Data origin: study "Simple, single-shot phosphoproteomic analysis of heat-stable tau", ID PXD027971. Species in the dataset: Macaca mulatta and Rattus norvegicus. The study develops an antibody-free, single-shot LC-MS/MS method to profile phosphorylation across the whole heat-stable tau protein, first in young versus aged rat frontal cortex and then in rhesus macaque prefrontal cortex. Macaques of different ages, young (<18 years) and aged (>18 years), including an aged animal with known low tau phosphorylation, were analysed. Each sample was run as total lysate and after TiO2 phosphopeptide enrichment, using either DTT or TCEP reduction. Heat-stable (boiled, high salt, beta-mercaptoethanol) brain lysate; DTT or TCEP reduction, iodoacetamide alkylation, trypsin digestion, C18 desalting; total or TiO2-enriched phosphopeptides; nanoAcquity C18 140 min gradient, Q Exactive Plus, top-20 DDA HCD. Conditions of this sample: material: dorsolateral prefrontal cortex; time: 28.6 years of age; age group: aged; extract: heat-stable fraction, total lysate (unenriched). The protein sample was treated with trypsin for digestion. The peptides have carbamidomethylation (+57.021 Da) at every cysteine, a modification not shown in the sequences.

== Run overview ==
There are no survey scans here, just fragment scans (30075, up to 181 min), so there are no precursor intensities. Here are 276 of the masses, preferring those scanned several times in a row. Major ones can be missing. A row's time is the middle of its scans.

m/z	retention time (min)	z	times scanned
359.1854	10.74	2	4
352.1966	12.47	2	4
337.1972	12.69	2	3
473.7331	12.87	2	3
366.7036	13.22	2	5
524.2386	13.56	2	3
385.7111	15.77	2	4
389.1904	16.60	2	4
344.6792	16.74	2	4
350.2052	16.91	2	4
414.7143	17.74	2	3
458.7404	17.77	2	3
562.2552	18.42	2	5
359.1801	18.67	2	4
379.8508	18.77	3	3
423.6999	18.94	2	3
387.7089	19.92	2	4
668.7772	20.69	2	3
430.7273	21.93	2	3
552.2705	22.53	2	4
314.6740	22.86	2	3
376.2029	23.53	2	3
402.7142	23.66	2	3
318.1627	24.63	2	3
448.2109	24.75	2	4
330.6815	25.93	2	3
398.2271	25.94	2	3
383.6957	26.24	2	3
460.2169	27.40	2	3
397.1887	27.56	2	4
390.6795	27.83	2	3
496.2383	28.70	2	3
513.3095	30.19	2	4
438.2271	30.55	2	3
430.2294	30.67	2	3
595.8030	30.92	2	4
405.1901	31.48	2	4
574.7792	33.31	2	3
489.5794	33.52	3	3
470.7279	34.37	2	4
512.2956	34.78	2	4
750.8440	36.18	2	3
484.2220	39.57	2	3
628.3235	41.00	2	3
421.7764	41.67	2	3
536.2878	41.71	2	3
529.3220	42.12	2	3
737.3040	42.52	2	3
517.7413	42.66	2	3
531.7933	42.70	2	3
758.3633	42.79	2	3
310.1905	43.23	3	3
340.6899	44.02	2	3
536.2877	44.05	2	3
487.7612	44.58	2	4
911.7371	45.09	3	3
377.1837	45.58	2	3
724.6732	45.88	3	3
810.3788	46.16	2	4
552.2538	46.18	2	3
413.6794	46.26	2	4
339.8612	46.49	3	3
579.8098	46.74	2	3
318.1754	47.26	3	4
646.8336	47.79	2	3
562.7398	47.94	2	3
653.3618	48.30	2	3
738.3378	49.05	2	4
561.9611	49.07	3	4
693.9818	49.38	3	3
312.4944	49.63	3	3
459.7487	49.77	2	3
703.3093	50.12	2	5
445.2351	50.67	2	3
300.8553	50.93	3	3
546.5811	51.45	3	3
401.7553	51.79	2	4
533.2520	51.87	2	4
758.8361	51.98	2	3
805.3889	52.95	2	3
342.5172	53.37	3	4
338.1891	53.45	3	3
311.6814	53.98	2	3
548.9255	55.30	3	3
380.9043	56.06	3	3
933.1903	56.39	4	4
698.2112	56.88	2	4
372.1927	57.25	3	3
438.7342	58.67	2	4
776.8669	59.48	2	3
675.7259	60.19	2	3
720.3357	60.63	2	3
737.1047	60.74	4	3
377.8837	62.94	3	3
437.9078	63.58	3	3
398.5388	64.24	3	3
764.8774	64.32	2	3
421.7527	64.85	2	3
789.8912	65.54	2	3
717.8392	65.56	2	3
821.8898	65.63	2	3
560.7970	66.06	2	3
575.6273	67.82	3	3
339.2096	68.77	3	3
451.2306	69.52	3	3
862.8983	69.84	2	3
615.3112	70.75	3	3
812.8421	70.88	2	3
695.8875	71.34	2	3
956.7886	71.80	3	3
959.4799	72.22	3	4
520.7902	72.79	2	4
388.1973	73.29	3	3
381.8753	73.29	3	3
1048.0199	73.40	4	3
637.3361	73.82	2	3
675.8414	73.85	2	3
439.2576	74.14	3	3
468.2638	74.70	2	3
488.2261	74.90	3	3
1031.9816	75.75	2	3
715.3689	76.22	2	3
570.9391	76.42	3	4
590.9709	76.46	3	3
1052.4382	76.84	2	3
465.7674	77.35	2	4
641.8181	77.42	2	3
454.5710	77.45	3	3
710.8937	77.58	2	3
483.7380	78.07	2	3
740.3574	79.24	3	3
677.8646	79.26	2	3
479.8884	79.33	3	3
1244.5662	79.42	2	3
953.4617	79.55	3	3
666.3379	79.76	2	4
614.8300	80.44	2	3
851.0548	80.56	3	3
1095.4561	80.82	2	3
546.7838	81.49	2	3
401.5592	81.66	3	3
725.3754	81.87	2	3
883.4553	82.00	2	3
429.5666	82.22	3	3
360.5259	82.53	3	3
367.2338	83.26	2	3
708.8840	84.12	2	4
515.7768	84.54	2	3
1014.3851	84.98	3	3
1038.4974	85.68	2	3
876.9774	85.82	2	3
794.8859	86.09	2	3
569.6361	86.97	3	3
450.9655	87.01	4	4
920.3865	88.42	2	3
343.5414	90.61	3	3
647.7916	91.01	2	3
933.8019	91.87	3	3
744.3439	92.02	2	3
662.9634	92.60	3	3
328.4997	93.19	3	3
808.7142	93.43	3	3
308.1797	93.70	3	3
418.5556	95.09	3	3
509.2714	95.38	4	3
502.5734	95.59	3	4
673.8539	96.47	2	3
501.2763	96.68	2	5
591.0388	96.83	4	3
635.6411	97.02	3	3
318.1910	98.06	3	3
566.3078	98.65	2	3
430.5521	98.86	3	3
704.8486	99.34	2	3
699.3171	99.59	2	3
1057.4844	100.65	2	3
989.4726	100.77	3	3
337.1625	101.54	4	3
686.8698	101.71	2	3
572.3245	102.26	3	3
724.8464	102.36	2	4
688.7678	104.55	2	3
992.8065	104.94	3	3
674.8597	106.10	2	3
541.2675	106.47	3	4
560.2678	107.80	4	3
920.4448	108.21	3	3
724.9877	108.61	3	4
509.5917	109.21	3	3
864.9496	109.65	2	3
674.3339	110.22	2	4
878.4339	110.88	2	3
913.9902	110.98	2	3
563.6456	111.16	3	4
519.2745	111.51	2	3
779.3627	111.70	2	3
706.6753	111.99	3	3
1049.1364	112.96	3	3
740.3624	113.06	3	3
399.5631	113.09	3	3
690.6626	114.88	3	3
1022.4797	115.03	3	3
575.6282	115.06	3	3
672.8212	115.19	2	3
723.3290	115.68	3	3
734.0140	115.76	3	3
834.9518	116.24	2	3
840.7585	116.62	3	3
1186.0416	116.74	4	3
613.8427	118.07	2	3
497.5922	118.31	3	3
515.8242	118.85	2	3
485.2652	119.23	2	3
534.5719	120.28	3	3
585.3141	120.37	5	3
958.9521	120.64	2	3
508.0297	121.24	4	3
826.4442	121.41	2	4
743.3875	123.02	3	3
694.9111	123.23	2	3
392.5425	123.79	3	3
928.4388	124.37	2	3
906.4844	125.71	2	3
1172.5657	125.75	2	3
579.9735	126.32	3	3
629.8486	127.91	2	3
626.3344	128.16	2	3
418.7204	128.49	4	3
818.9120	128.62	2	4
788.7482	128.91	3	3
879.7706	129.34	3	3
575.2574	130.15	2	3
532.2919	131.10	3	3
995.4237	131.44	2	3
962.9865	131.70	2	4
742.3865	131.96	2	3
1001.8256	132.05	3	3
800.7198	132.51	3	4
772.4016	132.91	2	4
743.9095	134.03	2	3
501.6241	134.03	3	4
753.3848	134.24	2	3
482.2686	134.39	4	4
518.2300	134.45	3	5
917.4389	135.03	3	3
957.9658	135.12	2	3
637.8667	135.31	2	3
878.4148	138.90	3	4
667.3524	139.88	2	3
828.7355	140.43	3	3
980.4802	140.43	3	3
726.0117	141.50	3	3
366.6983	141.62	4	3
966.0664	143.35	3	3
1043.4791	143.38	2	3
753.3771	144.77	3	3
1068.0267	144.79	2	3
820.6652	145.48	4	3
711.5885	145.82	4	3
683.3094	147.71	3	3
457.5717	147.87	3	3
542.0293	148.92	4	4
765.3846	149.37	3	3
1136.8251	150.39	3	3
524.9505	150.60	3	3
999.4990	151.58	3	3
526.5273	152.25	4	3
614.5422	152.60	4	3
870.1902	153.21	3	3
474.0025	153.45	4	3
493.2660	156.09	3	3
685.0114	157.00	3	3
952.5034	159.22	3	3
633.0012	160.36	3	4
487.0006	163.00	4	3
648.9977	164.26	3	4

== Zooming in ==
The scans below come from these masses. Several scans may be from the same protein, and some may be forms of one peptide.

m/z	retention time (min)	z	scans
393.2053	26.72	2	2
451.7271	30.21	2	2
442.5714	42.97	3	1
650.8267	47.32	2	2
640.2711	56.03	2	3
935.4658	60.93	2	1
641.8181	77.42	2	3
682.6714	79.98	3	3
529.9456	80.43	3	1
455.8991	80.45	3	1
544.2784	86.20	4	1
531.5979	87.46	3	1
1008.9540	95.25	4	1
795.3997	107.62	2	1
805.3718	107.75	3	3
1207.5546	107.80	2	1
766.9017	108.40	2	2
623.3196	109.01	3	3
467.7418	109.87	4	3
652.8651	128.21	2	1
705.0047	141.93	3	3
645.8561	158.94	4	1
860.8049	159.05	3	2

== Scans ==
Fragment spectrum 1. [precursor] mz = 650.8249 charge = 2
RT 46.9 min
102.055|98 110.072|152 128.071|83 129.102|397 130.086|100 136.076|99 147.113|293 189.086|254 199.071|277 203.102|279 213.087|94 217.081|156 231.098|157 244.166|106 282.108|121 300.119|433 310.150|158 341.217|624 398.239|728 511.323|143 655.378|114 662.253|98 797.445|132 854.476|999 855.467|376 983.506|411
Peak assignments: 854.476 y9; 398.239 y4; 341.217 y3; 300.119 b3-H2O; 983.506 y10; 129.102 y1-H2O; 147.113 y1; 203.102 int. TT; 199.071 b2-H2O; 189.086 a2; 231.098 int. TE; 217.081 b2; 511.323 y5; 797.445 y8; 244.166 y2; 130.086 y1-NH3; 102.055 E immonium; 662.253 b7; 213.087 int. TE-H2O
Peptide call: DTTEGGTQIGPPK (secure, 99%)

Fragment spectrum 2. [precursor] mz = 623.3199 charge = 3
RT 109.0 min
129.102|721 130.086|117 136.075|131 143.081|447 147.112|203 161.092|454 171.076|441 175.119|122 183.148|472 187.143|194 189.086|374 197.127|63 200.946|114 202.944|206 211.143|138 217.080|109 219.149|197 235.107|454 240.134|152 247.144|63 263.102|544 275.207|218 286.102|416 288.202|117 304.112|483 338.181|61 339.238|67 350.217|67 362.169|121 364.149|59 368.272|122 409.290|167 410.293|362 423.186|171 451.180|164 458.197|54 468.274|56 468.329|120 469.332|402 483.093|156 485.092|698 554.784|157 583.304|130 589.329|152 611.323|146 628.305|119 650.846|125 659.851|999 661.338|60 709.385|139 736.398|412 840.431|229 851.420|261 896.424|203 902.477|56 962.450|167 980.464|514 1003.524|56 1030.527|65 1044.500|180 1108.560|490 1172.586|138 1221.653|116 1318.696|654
Peak assignments: 659.851 y11++; 129.102 y1-H2O; 1318.696 y11; 263.102 int. DF; 980.464 y8; 1108.560 y9; 304.112 b3; 183.148 int. PI-CO; 161.092 a2; 235.107 int. DF-CO; 171.076 b2-H2O; 286.102 b3-H2O; 736.398 y6; 189.086 b2; 851.420 y7; 840.431 y14++; 275.207 y2; 147.112 y1; 219.149 int. FV-CO; 423.186 a4; 962.450 y8-H2O; 451.180 b4; 554.784 y9++; 589.329 y5; 611.323 y10++; 709.385 y12++; 211.143 int. PI; 583.304 int. PIKED; 650.846 y11-H2O++; 362.169 int. DFV; 130.086 y1-NH3; 1221.653 y10; 217.080 int. TD; 339.238 int. PIK; 197.127 int. VP; 247.144 int. FV; 364.149 int. TDF
Peptide call: STDFVPIKEDFGQEKK (secure, 99%)

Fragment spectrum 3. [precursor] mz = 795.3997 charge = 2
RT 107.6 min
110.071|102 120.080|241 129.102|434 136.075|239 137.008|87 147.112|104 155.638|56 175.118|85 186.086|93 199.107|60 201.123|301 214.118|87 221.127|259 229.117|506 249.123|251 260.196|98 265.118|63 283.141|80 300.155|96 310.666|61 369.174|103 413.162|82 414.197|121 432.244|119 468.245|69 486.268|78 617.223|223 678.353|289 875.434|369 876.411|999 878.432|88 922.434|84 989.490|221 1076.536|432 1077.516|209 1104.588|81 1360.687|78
Peak assignments: 876.411 y8; 229.117 b2; 129.102 y1-H2O; 1076.536 y10; 201.123 a2; 617.223 int. PSMEGD; 989.490 y9; 414.197 b4; 432.244 y4; 147.112 y1; 260.196 y2; 300.155 b3; 186.086 int. AN; 214.118 int. NV; 1360.687 y13
Peptide call: VEANVSLPSMEGDLK via the M+1 peak (secure, 99%)

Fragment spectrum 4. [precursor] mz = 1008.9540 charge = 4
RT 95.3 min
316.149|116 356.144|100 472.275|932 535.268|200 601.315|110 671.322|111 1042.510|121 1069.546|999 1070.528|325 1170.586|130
Peak assignments: 1069.546 y9; 472.275 y4; 535.268 y9++; 1170.586 y10; 1042.510 b10; 671.322 b13++; 601.315 y5; 356.144 int. PEE
Peptide call: ETEVTKGPAESPDEGITTTEGEGECEQTPEELEPVEK via the M+1 peak (uncertain, 60%)

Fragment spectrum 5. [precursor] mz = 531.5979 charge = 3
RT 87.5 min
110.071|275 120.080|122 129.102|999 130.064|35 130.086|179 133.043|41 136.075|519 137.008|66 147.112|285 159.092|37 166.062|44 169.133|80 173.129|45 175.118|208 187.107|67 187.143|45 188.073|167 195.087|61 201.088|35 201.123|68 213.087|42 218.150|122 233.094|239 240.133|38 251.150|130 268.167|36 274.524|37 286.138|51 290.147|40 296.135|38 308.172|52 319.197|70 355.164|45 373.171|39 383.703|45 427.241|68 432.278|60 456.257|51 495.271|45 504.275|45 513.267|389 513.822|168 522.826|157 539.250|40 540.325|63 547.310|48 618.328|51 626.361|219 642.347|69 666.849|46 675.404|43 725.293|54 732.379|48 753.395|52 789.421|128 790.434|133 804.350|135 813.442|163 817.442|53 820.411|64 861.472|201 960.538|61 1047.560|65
Peak assignments: 129.102 y1-H2O; 147.112 y1; 233.094 a2; 861.472 y8; 130.086 y1-NH3; 790.434 y7; 218.150 y2; 319.197 y3; 201.123 y2-NH3; 1047.560 y10; 960.538 y9; 432.278 y4; 286.138 int. GDL; 547.310 y5; 666.849 y13++; 675.404 y6; 373.171 int. GDLS
Peptide call: MEGDLSVADKDLTAK (secure, 99%)

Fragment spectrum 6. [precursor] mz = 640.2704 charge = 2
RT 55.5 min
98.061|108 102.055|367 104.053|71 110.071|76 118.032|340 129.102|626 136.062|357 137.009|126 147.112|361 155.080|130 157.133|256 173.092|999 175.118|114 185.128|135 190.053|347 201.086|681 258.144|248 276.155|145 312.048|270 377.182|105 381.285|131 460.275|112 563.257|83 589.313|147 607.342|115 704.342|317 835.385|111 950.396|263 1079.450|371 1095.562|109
Peak assignments: 173.092 a2; 201.086 b2; 129.102 y1-H2O; 1079.450 y9; 102.055 E immonium; 147.112 y1; 704.342 y6; 157.133 int. AL-CO; 258.144 y2-H2O; 589.313 y5; 276.155 y2; 185.128 int. AL; 460.275 y4; 835.385 y7; 104.053 M immonium
Peptide call: AEEDMDEALEK (uncertain, 50%) or AEEDMDEAIEK (uncertain, 50%)
The I/L forms fit the peaks equally well.

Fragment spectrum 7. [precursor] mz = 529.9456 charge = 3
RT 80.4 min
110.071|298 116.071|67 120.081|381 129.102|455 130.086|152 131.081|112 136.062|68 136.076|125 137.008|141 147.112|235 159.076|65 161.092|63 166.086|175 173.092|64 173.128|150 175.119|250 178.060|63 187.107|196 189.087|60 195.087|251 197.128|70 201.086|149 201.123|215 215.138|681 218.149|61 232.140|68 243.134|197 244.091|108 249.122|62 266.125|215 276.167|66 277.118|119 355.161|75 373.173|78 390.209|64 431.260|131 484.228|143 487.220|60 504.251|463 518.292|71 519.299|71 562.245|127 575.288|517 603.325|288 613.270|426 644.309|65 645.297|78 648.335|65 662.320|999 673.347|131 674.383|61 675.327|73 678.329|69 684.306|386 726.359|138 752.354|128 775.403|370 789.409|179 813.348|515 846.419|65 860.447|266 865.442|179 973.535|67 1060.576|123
Peak assignments: 215.138 a2; 129.102 y1-H2O; 860.447 y8; 147.112 y1; 201.123 y2-NH3; 243.134 b2; 789.409 y7; 130.086 y1-NH3; 431.260 y4; 673.347 y13++; 373.173 int. GDLS; 973.535 y9; 674.383 y6; 218.149 y2
Peptide call: LEGDLSLADKDVNAK (secure, 99%)
Looks chimeric with: HQAFEAELSANQSR, 3+, precursor 529.92. Ions: 175.119 y1; 266.125 b2; 390.209 y3; 484.228 b4; 504.251 y4; 575.288 y5; 613.270 b5; 662.320 y6; 684.306 b6; 775.403 y7; 813.348 b7

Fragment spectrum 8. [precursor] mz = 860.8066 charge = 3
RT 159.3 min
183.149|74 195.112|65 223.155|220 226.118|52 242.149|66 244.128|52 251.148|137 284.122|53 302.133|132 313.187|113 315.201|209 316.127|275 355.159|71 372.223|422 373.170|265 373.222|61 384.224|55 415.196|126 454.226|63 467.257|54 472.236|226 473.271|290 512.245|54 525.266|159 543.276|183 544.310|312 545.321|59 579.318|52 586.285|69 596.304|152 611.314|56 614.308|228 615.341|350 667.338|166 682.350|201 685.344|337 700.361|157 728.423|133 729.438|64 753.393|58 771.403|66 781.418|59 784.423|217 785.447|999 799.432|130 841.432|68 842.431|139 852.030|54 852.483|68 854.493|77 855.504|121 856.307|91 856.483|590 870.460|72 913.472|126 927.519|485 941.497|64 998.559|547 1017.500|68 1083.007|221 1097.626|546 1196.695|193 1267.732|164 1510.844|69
Peak assignments: 785.447 y9; 856.483 y10; 998.559 y12; 1097.626 y13; 927.519 y11; 372.223 y4; 615.341 y7; 685.344 b8; 544.310 y6; 473.271 y5; 373.170 b4; 614.308 b7; 472.236 b5; 784.423 b9; 315.201 y3; 1196.695 y14; 543.276 b6; 667.338 b8-H2O; 1267.732 y15; 525.266 b6-H2O; 596.304 b7-H2O; 728.423 y8; 302.133 b3; 313.187 int. AVAA; 355.159 b4-H2O; 1510.844 y18; 841.432 b10; 242.149 int. AVA; 454.226 b5-H2O; 384.224 y9-H2O++; 284.122 b3-H2O; 244.128 int. AAT; 226.118 int. GPA
Peptide call: ATEAVAAAVGTGAATAAVVAAAGIAATGPAK (secure, 99%)

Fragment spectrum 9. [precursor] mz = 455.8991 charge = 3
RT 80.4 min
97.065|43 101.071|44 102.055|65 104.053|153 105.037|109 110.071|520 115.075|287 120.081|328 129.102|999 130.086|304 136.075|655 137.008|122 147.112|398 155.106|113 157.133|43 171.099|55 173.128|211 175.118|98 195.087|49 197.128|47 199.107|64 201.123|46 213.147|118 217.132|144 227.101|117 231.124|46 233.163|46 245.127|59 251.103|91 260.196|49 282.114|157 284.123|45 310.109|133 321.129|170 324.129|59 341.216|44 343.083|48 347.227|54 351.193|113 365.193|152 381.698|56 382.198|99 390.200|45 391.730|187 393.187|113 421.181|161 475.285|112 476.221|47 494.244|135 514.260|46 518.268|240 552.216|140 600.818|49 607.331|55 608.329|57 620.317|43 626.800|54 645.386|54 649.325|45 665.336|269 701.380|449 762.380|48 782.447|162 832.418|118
Peak assignments: 129.102 y1-H2O; 110.071 H immonium; 701.380 y7; 147.112 y1; 130.086 y1-NH3; 421.181 int. PEGH; 104.053 M immonium; 552.216 int. PEGHM; 832.418 y8; 351.193 y7++; 475.285 y5; 102.055 E immonium; 324.129 int. EGH; 347.227 y3; 626.800 y12++; 260.196 y2; 201.123 y4-NH3++; 284.123 int. PEG
Peptide call: LPEGHMPEGASLK (secure, 99%)

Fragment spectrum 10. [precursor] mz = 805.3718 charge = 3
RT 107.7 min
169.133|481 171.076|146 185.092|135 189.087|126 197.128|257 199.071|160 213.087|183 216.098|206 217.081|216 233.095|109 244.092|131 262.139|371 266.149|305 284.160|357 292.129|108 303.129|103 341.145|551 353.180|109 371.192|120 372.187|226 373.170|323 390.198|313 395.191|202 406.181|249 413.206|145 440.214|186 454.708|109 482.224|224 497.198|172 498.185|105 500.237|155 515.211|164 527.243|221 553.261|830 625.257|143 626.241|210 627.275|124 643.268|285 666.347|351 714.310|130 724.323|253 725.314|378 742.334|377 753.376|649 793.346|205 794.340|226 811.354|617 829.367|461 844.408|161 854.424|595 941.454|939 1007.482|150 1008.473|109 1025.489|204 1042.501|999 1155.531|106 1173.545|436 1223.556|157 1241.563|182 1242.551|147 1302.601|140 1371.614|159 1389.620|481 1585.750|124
Peak assignments: 1042.501 y9; 941.454 y8; 553.261 y4; 753.376 y6; 811.354 b8-H2O; 854.424 y7; 341.145 int. PDQ; 1389.620 y12; 169.133 int. PV-CO; 829.367 b8; 1173.545 y10; 725.314 b7-NH3; 742.334 b7; 262.139 y2; 284.160 int. VSP; 666.347 y5; 373.170 y3-NH3; 390.198 y3; 266.149 int. VSP-H2O; 643.268 b6; 197.128 int. PV; 724.323 b7-H2O; 372.187 y3-H2O; 527.243 int. PDQVS; 217.081 int. SE; 626.241 b6-NH3; 216.098 b2; 1025.489 b10; 440.214 int. PDQV; 213.087 int. PD; 1241.563 b12; 497.198 b5-H2O; 515.211 b5; 199.071 b2-NH3; 1371.614 y12-H2O; 1223.556 b12-H2O; 1007.482 b10-H2O; 171.076 int. TS-H2O; 413.206 int. PVSE; 625.257 b6-H2O; 185.092 int. SP; 244.092 int. DQ; 189.087 int. TS; 1585.750 y14; 371.192 int. SPVS; 233.095 int. MT; 292.129 int. YQ; 1155.531 y10-H2O; 498.185 b5-NH3; 303.129 b3
Peptide call: QSSPDQVSPVSEMTSTSLYQDK (secure, 99%)

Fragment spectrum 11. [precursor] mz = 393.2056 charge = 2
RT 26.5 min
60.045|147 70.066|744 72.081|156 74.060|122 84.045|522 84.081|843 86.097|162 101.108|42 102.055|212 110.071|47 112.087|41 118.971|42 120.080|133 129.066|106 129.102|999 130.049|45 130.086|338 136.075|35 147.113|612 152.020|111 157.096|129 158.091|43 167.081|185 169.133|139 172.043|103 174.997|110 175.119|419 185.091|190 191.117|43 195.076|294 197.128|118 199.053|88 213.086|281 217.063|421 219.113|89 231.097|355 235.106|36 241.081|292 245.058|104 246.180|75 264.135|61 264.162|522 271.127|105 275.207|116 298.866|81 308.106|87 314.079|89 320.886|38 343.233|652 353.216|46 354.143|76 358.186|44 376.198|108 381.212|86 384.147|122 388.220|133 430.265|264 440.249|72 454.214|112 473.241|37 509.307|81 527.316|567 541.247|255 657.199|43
Peak assignments: 129.102 y1-H2O; 84.081 K-NH3 immonium; 70.066 P immonium; 343.233 y3; 147.113 y1; 527.316 y5; 264.162 y5++; 84.045 E-H2O immonium; 231.097 a2; 130.086 y1-NH3; 241.081 b2-H2O; 430.265 y4; 102.055 a1; 72.081 V immonium; 60.045 S immonium; 381.212 int. PSPV; 509.307 y5-H2O; 246.180 y2; 101.108 K immonium
Peptide call: EEPSPVK (secure, 99%)

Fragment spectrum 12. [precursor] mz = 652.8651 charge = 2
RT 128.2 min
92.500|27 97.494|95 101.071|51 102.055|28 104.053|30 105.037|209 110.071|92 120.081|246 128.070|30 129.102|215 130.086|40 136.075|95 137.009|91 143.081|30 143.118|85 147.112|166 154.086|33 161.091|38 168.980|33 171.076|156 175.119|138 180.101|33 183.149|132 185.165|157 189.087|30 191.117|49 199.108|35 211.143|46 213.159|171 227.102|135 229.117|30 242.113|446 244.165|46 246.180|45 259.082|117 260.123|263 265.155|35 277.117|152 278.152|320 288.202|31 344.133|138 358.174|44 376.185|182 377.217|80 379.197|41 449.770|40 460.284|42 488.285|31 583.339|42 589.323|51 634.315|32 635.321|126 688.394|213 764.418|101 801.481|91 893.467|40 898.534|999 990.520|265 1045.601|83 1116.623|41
Peak assignments: 898.534 y8; 242.113 b3-H2O; 260.123 b3; 120.081 F immonium; 688.394 y6; 213.159 int. IV; 185.165 int. IV-CO; 171.076 b2-H2O; 175.119 y1; 183.149 int. PI-CO; 801.481 y7; 1045.601 y9; 589.323 y5; 211.143 int. PI; 460.284 y4; 1116.623 y10; 449.770 y8++; 161.091 a2; 189.087 b2; 229.117 int. VE; 102.055 E immonium
Peptide call: TSAFPIVESVVR (secure, 99%)

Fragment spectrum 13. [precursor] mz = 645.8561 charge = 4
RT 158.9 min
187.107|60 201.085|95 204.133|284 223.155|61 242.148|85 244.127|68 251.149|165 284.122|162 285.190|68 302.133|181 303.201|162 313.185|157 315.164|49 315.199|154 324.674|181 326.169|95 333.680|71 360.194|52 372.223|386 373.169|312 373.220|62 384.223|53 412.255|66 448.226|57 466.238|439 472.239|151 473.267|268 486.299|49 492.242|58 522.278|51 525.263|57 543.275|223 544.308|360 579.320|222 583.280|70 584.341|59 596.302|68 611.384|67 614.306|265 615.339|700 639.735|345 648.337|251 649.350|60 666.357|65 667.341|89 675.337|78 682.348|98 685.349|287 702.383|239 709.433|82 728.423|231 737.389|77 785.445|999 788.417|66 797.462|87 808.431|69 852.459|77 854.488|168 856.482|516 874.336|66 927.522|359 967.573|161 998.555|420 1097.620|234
Same neutral mass as scan 8, in a different charge state and at about the same time. Shared peaks include scan 8's y6, y7, y8, y9, y10, y11, y12 and y13.
Peak assignments: 785.445 y9; 615.339 y7; 856.482 y10; 998.555 y12; 372.223 y4; 544.308 y6; 927.522 y11; 373.169 b4; 685.349 b8; 473.267 y5; 614.306 b7; 1097.620 y13; 728.423 y8; 543.275 b6; 302.133 b3; 284.122 b3-H2O; 313.185 int. AVAA; 315.199 y3; 472.239 b5; 201.085 int. EA; 667.341 b8-H2O; 242.148 int. AVA; 244.127 int. AAT; 596.302 b7-H2O; 525.263 b6-H2O; 384.223 y9-H2O++; 315.164 int. VGTG
Peptide call: ATEAVAAAVGTGAATAAVVAAAGIAATGPAK (secure, 99%)

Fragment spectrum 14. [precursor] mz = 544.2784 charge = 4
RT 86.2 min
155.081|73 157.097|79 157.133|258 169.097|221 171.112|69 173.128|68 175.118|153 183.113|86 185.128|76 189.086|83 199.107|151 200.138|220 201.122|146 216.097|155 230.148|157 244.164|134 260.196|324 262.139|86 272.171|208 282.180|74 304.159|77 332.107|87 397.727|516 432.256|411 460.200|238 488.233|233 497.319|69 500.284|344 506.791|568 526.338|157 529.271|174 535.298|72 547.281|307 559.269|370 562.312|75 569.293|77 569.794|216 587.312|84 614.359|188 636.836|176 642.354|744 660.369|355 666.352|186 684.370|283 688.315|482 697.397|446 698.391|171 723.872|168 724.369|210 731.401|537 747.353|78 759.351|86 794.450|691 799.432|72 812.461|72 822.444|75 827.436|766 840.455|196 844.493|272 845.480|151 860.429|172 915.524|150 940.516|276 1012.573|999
Peak assignments: 1012.573 y9; 642.354 y5-H2O; 506.791 y9++; 731.401 y6; 688.315 b6; 432.256 y3; 559.269 b5; 660.369 y5; 547.281 y4; 844.493 y7; 460.200 b4; 529.271 y4-H2O; 230.148 b2; 915.524 y8; 332.107 int. TDD; 759.351 b7; 562.312 y10-NH3++; 282.180 int. PAL
Peptide call: KTDDVEATSSQPALALDERK (secure, 99%)

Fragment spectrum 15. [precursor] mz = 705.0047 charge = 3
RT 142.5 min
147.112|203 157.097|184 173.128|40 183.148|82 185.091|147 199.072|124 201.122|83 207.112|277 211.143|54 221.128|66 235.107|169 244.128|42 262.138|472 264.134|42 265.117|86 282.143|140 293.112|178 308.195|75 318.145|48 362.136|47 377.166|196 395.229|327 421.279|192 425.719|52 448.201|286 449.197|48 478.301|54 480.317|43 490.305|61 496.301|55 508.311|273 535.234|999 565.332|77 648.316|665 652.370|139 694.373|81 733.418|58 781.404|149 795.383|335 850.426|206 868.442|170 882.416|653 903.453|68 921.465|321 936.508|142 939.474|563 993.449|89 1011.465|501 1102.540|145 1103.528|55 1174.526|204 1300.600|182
Peak assignments: 535.234 y5; 648.316 y6; 882.416 y8; 939.474 b10; 1011.465 y9; 262.138 y2; 795.383 y7; 395.229 b4; 921.465 b10-H2O; 448.201 y4; 207.112 int. AY-CO; 508.311 b5; 850.426 b9-H2O; 1174.526 y10; 147.112 y1; 377.166 y3; 421.279 int. PPLI; 157.097 a2; 1300.600 b13-H2O; 293.112 int. YE; 868.442 b9; 235.107 int. AY; 781.404 b8; 185.091 b2; 1102.540 b11; 282.143 b3; 652.370 b7; 993.449 y9-H2O; 265.117 int. YE-CO; 201.122 int. LS; 183.148 int. PL-CO; 565.332 b6; 308.195 int. PPL; 490.305 b5-H2O; 478.301 int. PPLIG; 211.143 int. PL; 480.317 a5; 264.134 b3-H2O; 244.128 y2-H2O; 173.128 int. LS-CO
Peptide call: SPPLIGSESAYESFLSADDK (probable, 95%)

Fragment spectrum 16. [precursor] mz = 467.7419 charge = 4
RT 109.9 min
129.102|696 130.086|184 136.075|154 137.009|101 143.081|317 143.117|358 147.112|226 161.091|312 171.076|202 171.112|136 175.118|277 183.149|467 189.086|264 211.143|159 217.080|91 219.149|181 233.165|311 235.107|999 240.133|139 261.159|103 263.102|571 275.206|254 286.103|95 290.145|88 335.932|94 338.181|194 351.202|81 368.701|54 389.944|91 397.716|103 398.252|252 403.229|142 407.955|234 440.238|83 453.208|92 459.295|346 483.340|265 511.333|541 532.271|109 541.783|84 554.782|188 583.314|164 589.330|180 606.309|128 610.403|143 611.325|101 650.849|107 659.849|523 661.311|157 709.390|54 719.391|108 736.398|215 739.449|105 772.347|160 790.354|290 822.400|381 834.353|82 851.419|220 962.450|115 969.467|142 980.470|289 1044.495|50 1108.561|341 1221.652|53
The same neutral mass as scan 2, in a different charge state. Recurring here: scan 2's y7, y8, y9, y9++, y10, y10++, y11++ and y12++.
Peak assignments: 129.102 y1-H2O; 659.849 y11++; 1108.561 y9; 161.091 a2; 980.470 y8; 189.086 b2; 275.206 y2; 147.112 y1; 851.419 y7; 736.398 y6; 171.076 b2-H2O; 554.782 y9++; 130.086 y1-NH3; 589.330 y5; 962.450 y8-H2O; 650.849 y11-H2O++; 611.325 y10++; 286.103 b3-H2O; 440.238 y11+++; 709.390 y12++; 368.701 y6++; 1221.652 y10
Peptide call: STDFVPIKEDFGQEKK (secure, 99%)

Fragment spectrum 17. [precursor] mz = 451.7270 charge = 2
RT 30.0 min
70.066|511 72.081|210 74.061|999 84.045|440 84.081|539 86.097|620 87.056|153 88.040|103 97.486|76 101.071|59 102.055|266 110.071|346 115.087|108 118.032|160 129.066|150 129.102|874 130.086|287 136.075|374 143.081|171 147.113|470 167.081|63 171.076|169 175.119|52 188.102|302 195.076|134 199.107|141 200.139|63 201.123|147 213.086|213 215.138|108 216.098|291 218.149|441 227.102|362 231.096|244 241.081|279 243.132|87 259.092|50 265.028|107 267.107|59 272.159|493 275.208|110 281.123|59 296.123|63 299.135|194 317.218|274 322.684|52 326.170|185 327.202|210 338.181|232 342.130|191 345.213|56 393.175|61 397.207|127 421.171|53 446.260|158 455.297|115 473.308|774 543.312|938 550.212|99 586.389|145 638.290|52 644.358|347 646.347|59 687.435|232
Peak assignments: 74.061 T immonium; 543.312 y5; 129.102 y1-H2O; 84.081 K-NH3 immonium; 70.066 P immonium; 272.159 y5++; 147.113 y1; 218.149 y2; 84.045 E-H2O immonium; 644.358 y6; 130.086 y1-NH3; 241.081 b2-H2O; 317.218 y3; 102.055 a1; 231.096 a2; 72.081 V immonium; 342.130 b3-H2O; 326.170 int. PEV; 446.260 y4; 201.123 y2-NH3; 397.207 int. PEVA; 200.139 y2-H2O; 322.684 y6++; 259.092 b2
Peptide call: EETPEVAK (secure, 99%)

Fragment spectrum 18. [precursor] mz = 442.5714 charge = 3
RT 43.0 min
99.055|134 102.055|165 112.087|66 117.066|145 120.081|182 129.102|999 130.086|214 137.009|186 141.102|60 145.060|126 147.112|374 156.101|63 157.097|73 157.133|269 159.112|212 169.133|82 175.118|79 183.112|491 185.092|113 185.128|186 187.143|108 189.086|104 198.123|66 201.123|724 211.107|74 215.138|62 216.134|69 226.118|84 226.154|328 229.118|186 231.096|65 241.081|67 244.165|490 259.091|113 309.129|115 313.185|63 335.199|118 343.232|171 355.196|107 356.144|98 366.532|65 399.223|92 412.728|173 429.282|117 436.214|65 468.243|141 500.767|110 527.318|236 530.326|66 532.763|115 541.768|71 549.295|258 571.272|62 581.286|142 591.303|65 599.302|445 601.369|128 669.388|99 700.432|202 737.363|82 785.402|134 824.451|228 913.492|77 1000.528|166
Against scan 11, this peptide measures about 540.30 Da heavier. Recurring here: scan 11's y1, y3 and y5.
Peak assignments: 129.102 y1-H2O; 201.123 a2; 147.112 y1; 549.295 y10++; 527.318 y5; 130.086 y1-NH3; 229.118 b2; 343.232 y3; 1000.528 y9; 102.055 a1; 581.286 b11-H2O++; 785.402 y7; 500.767 y9++; 356.144 int. EEP; 913.492 y8; 211.107 b2-H2O; 366.532 y10+++; 313.185 int. PSK; 571.272 int. PSKEE
Peptide call: EVPSKEEPSPVK (probable, 95%)

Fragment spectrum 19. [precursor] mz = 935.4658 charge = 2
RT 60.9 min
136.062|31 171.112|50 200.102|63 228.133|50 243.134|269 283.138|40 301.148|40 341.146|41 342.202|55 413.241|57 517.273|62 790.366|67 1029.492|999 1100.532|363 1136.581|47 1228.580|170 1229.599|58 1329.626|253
Peak assignments: 1029.492 y11; 1100.532 y12; 243.134 b2; 1329.626 y14; 1228.580 y13; 790.366 y8; 200.102 int. AQ; 517.273 y5; 413.241 b4; 342.202 b3; 171.112 int. VA; 301.148 int. AQT; 283.138 int. AQT-H2O
Peptide call: LEVAQTQAPAATGDEAAAR (secure, 99%)

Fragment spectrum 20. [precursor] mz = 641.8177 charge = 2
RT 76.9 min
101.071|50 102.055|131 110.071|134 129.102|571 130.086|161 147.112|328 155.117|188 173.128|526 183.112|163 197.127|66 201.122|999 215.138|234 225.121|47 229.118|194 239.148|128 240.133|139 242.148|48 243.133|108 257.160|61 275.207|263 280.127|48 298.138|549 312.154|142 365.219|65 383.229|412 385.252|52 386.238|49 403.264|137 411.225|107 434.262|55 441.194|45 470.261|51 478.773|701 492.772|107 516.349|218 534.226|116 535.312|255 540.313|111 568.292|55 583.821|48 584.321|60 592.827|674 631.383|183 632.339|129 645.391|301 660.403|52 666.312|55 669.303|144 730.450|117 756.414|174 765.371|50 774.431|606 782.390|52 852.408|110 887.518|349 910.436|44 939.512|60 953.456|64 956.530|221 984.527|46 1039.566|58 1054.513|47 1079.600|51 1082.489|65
Peak assignments: 201.122 b2; 129.102 y1-H2O; 173.128 a2; 147.112 y1; 183.112 b2-H2O; 130.086 y1-NH3; 312.154 b3-H2O; 102.055 E immonium; 852.408 y8; 1082.489 y10; 953.456 y9; 666.312 y6; 765.371 y7
Peptide call: SIETSVDMSVSK (probable, 90%)

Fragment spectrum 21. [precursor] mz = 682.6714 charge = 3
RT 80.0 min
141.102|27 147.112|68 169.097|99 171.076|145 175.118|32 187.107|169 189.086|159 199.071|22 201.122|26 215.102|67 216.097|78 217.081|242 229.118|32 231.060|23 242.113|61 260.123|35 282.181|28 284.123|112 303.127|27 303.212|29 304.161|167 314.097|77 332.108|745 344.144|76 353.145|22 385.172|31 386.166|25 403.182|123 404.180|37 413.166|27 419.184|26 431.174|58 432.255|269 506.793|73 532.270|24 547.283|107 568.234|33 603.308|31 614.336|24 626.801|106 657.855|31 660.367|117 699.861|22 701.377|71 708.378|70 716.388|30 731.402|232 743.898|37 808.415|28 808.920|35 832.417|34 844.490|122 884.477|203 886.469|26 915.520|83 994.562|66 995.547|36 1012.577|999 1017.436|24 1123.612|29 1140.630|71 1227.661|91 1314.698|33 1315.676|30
Against scan 14, this peptide measures about 128.09 Da lighter. The peaks in common include that scan's y3, y4, y5, y6, y7, y8, y9 and y9++. Shifted by that mass: scan 14's b4 to 332.108 (b3 here), b5 to 431.174 (b4 here).
Peak assignments: 1012.577 y9; 332.108 b3; 432.255 y3; 217.081 b2; 731.402 y6; 187.107 int. DV-CO; 189.086 a2; 403.182 a4; 844.490 y7; 660.367 y5; 547.283 y4; 169.097 int. PA; 1227.661 y11; 915.520 y8; 216.097 int. SQ; 314.097 b3-H2O; 344.144 int. DVE; 506.793 y9++; 1140.630 y10; 708.378 y13++; 147.112 y1; 215.102 int. DV; 994.562 y9-H2O; 242.113 int. ATS-H2O; 431.174 b4; 743.898 y14++; 995.547 y9-NH3; 260.123 int. ATS; 808.920 y15++ iso1; 1314.698 y12; 229.118 int. VE; 657.855 y12++; 303.212 y2; 1123.612 y10-NH3; 808.415 y15++; 282.181 int. PAL; 303.127 int. SSQ; 413.166 b4-H2O; 141.102 int. PA-CO; 201.122 int. VE-CO; 614.336 y11++; 231.060 int. DD; 199.071 b2-H2O; 699.861 y13-NH3++
Peptide call: TDDVEATSSQPALALDERK (secure, 99%)

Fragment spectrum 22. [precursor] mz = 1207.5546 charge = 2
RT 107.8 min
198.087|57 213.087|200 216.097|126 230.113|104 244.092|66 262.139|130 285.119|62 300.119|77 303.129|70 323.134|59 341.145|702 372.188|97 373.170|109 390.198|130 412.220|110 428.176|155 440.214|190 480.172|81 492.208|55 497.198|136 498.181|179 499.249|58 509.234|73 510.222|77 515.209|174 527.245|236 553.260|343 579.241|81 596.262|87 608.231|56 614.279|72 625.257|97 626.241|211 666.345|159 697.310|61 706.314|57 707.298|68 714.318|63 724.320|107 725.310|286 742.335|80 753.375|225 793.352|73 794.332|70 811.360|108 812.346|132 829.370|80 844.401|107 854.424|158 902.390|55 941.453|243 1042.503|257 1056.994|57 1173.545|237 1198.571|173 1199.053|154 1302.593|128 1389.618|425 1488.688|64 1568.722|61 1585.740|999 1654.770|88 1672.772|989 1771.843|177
Same neutral mass as scan 10, at another charge and at about the same time. Recurring here: that scan's y5, y6, y7, y8, y9, y10, y12 and y14.
Peak assignments: 1585.740 y14; 1672.772 y15; 341.145 int. PDQ; 1389.618 y12; 553.260 y4; 725.310 b7-NH3; 1042.503 y9; 941.453 y8; 1173.545 y10; 527.245 int. PDQVS; 753.375 y6; 626.241 b6-NH3; 213.087 int. PD; 440.214 int. PDQV; 498.181 b5-NH3; 1771.843 y16; 515.209 b5; 666.345 y5; 854.424 y7; 428.176 int. SPDQ; 497.198 b5-H2O; 812.346 b8-NH3; 390.198 y3; 262.139 y2; 1302.593 y11; 216.097 b2; 412.220 int. QVSP; 373.170 y3-NH3; 811.360 b8-H2O; 724.320 b7-H2O; 625.257 b6-H2O; 372.188 y3-H2O; 1654.770 y15-H2O; 742.335 b7; 829.370 b8; 300.119 int. SPD; 303.129 b3; 244.092 int. DQ; 1488.688 y13; 285.119 b3-H2O; 1568.722 y14-NH3; 198.087 b2-H2O
Peptide call: QSSPDQVSPVSEMTSTSLYQDK (secure, 99%)

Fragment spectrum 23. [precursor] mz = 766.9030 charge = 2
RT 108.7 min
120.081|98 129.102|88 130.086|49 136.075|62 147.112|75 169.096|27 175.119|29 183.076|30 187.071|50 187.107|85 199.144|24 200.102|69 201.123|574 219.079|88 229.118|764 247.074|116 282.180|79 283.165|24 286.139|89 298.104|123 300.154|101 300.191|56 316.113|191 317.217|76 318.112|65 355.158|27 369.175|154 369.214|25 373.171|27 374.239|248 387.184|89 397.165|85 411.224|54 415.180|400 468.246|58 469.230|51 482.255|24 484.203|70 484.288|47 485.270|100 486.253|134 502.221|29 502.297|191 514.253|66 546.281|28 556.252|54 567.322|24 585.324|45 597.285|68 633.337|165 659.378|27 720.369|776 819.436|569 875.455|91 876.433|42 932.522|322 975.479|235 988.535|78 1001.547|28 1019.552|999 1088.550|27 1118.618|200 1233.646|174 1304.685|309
Peak assignments: 1019.552 y10; 720.369 y7; 229.118 b2; 201.123 a2; 819.436 y8; 415.180 b4; 932.522 y9; 1304.685 y13; 374.239 y4; 1118.618 y11; 316.113 int. EAD; 502.297 y5; 1233.646 y12; 633.337 y6; 486.253 a5; 298.104 int. EAD-H2O; 300.154 b3; 485.270 y5-NH3; 286.139 int. ADV; 387.184 a4; 219.079 int. SM; 129.102 y1-H2O; 187.107 int. VS; 317.217 y3; 147.112 y1; 514.253 b5; 300.191 y3-NH3; 187.071 int. AD; 130.086 y1-NH3; 1001.547 y10-H2O; 373.171 int. ADVS; 169.096 int. VS-H2O
Peptide call: VEADVSLVSMQGGLK (secure, 99%)

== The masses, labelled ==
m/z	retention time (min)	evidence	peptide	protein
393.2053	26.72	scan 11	EEPSPVK	Microtubule-associated protein 1B (G7MU92)
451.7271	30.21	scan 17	EETPEVAK	Microtubule-associated protein 1B (G7MU92)
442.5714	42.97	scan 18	EVPSKEEPSPVK	Microtubule-associated protein 1B (G7MU92)
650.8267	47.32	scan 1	DTTEGGTQIGPPK	AHNAK2
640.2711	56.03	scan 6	AEEDMDEALEK (I or L uncertain)	Microtubule-associated protein 1B (G7MU92)
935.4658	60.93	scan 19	LEVAQTQAPAATGDEAAAR	AHNAK2
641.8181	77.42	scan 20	SIETSVDMSVSK	AHNAK2
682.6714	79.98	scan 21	TDDVEATSSQPALALDERK	Microtubule-associated protein 1B (G7MU92)
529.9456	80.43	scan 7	LEGDLSLADKDVNAK	AHNAK2
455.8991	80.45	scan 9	LPEGHMPEGASLK	AHNAK2
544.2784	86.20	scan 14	KTDDVEATSSQPALALDERK	Microtubule-associated protein 1B (G7MU92)
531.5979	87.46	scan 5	MEGDLSVADKDLTAK	AHNAK2
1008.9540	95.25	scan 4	ETEVTKGPAESPDEGITTTEGEGECEQTPEELEPVEK via the M+1 peak (uncertain)	Microtubule-associated protein 1B (G7MU92), if the peptide is right
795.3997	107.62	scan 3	VEANVSLPSMEGDLK via the M+1 peak	AHNAK2
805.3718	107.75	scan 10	QSSPDQVSPVSEMTSTSLYQDK	Microtubule-associated protein 1B (G7MU92)
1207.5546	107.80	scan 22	QSSPDQVSPVSEMTSTSLYQDK	Microtubule-associated protein 1B (G7MU92)
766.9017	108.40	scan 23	VEADVSLVSMQGGLK	AHNAK2
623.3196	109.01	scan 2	STDFVPIKEDFGQEKK	Microtubule-associated protein 1B (G7MU92)
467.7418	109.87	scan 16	STDFVPIKEDFGQEKK	Microtubule-associated protein 1B (G7MU92)
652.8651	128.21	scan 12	TSAFPIVESVVR	AHNAK2
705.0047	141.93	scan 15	SPPLIGSESAYESFLSADDK	Microtubule-associated protein 1B (G7MU92)
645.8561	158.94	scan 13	ATEAVAAAVGTGAATAAVVAAAGIAATGPAK	Microtubule-associated protein 1B (G7MU92)
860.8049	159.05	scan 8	ATEAVAAAVGTGAATAAVVAAAGIAATGPAK	Microtubule-associated protein 1B (G7MU92)

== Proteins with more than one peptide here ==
- Scans 1, 3, 5, 7, 9, 12, 19, 20 and 23: 9 peptides of AHNAK nucleoprotein 2 (AHNAK2, A0A5F7ZVU6). These scans cover residues 363-375, 586-597, 763-777, 801-813, 1251-1265, 1847-1861, 4294-4308, 4825-4836 and 5376-5394 of its 5953 residues.
- Scans 2, 6, 8, 10, 11, 13, 14, 15, 16, 17, 18, 21 and 22: 10 peptides of Microtubule-associated protein 1B (EGK_16567, G7MU92). These scans cover residues 563-570, 606-617, 791-821, 1000-1010, 1400-1419, 1436-1457 and 1462-1496 of its 2468 residues. Scan 4 may belong here too.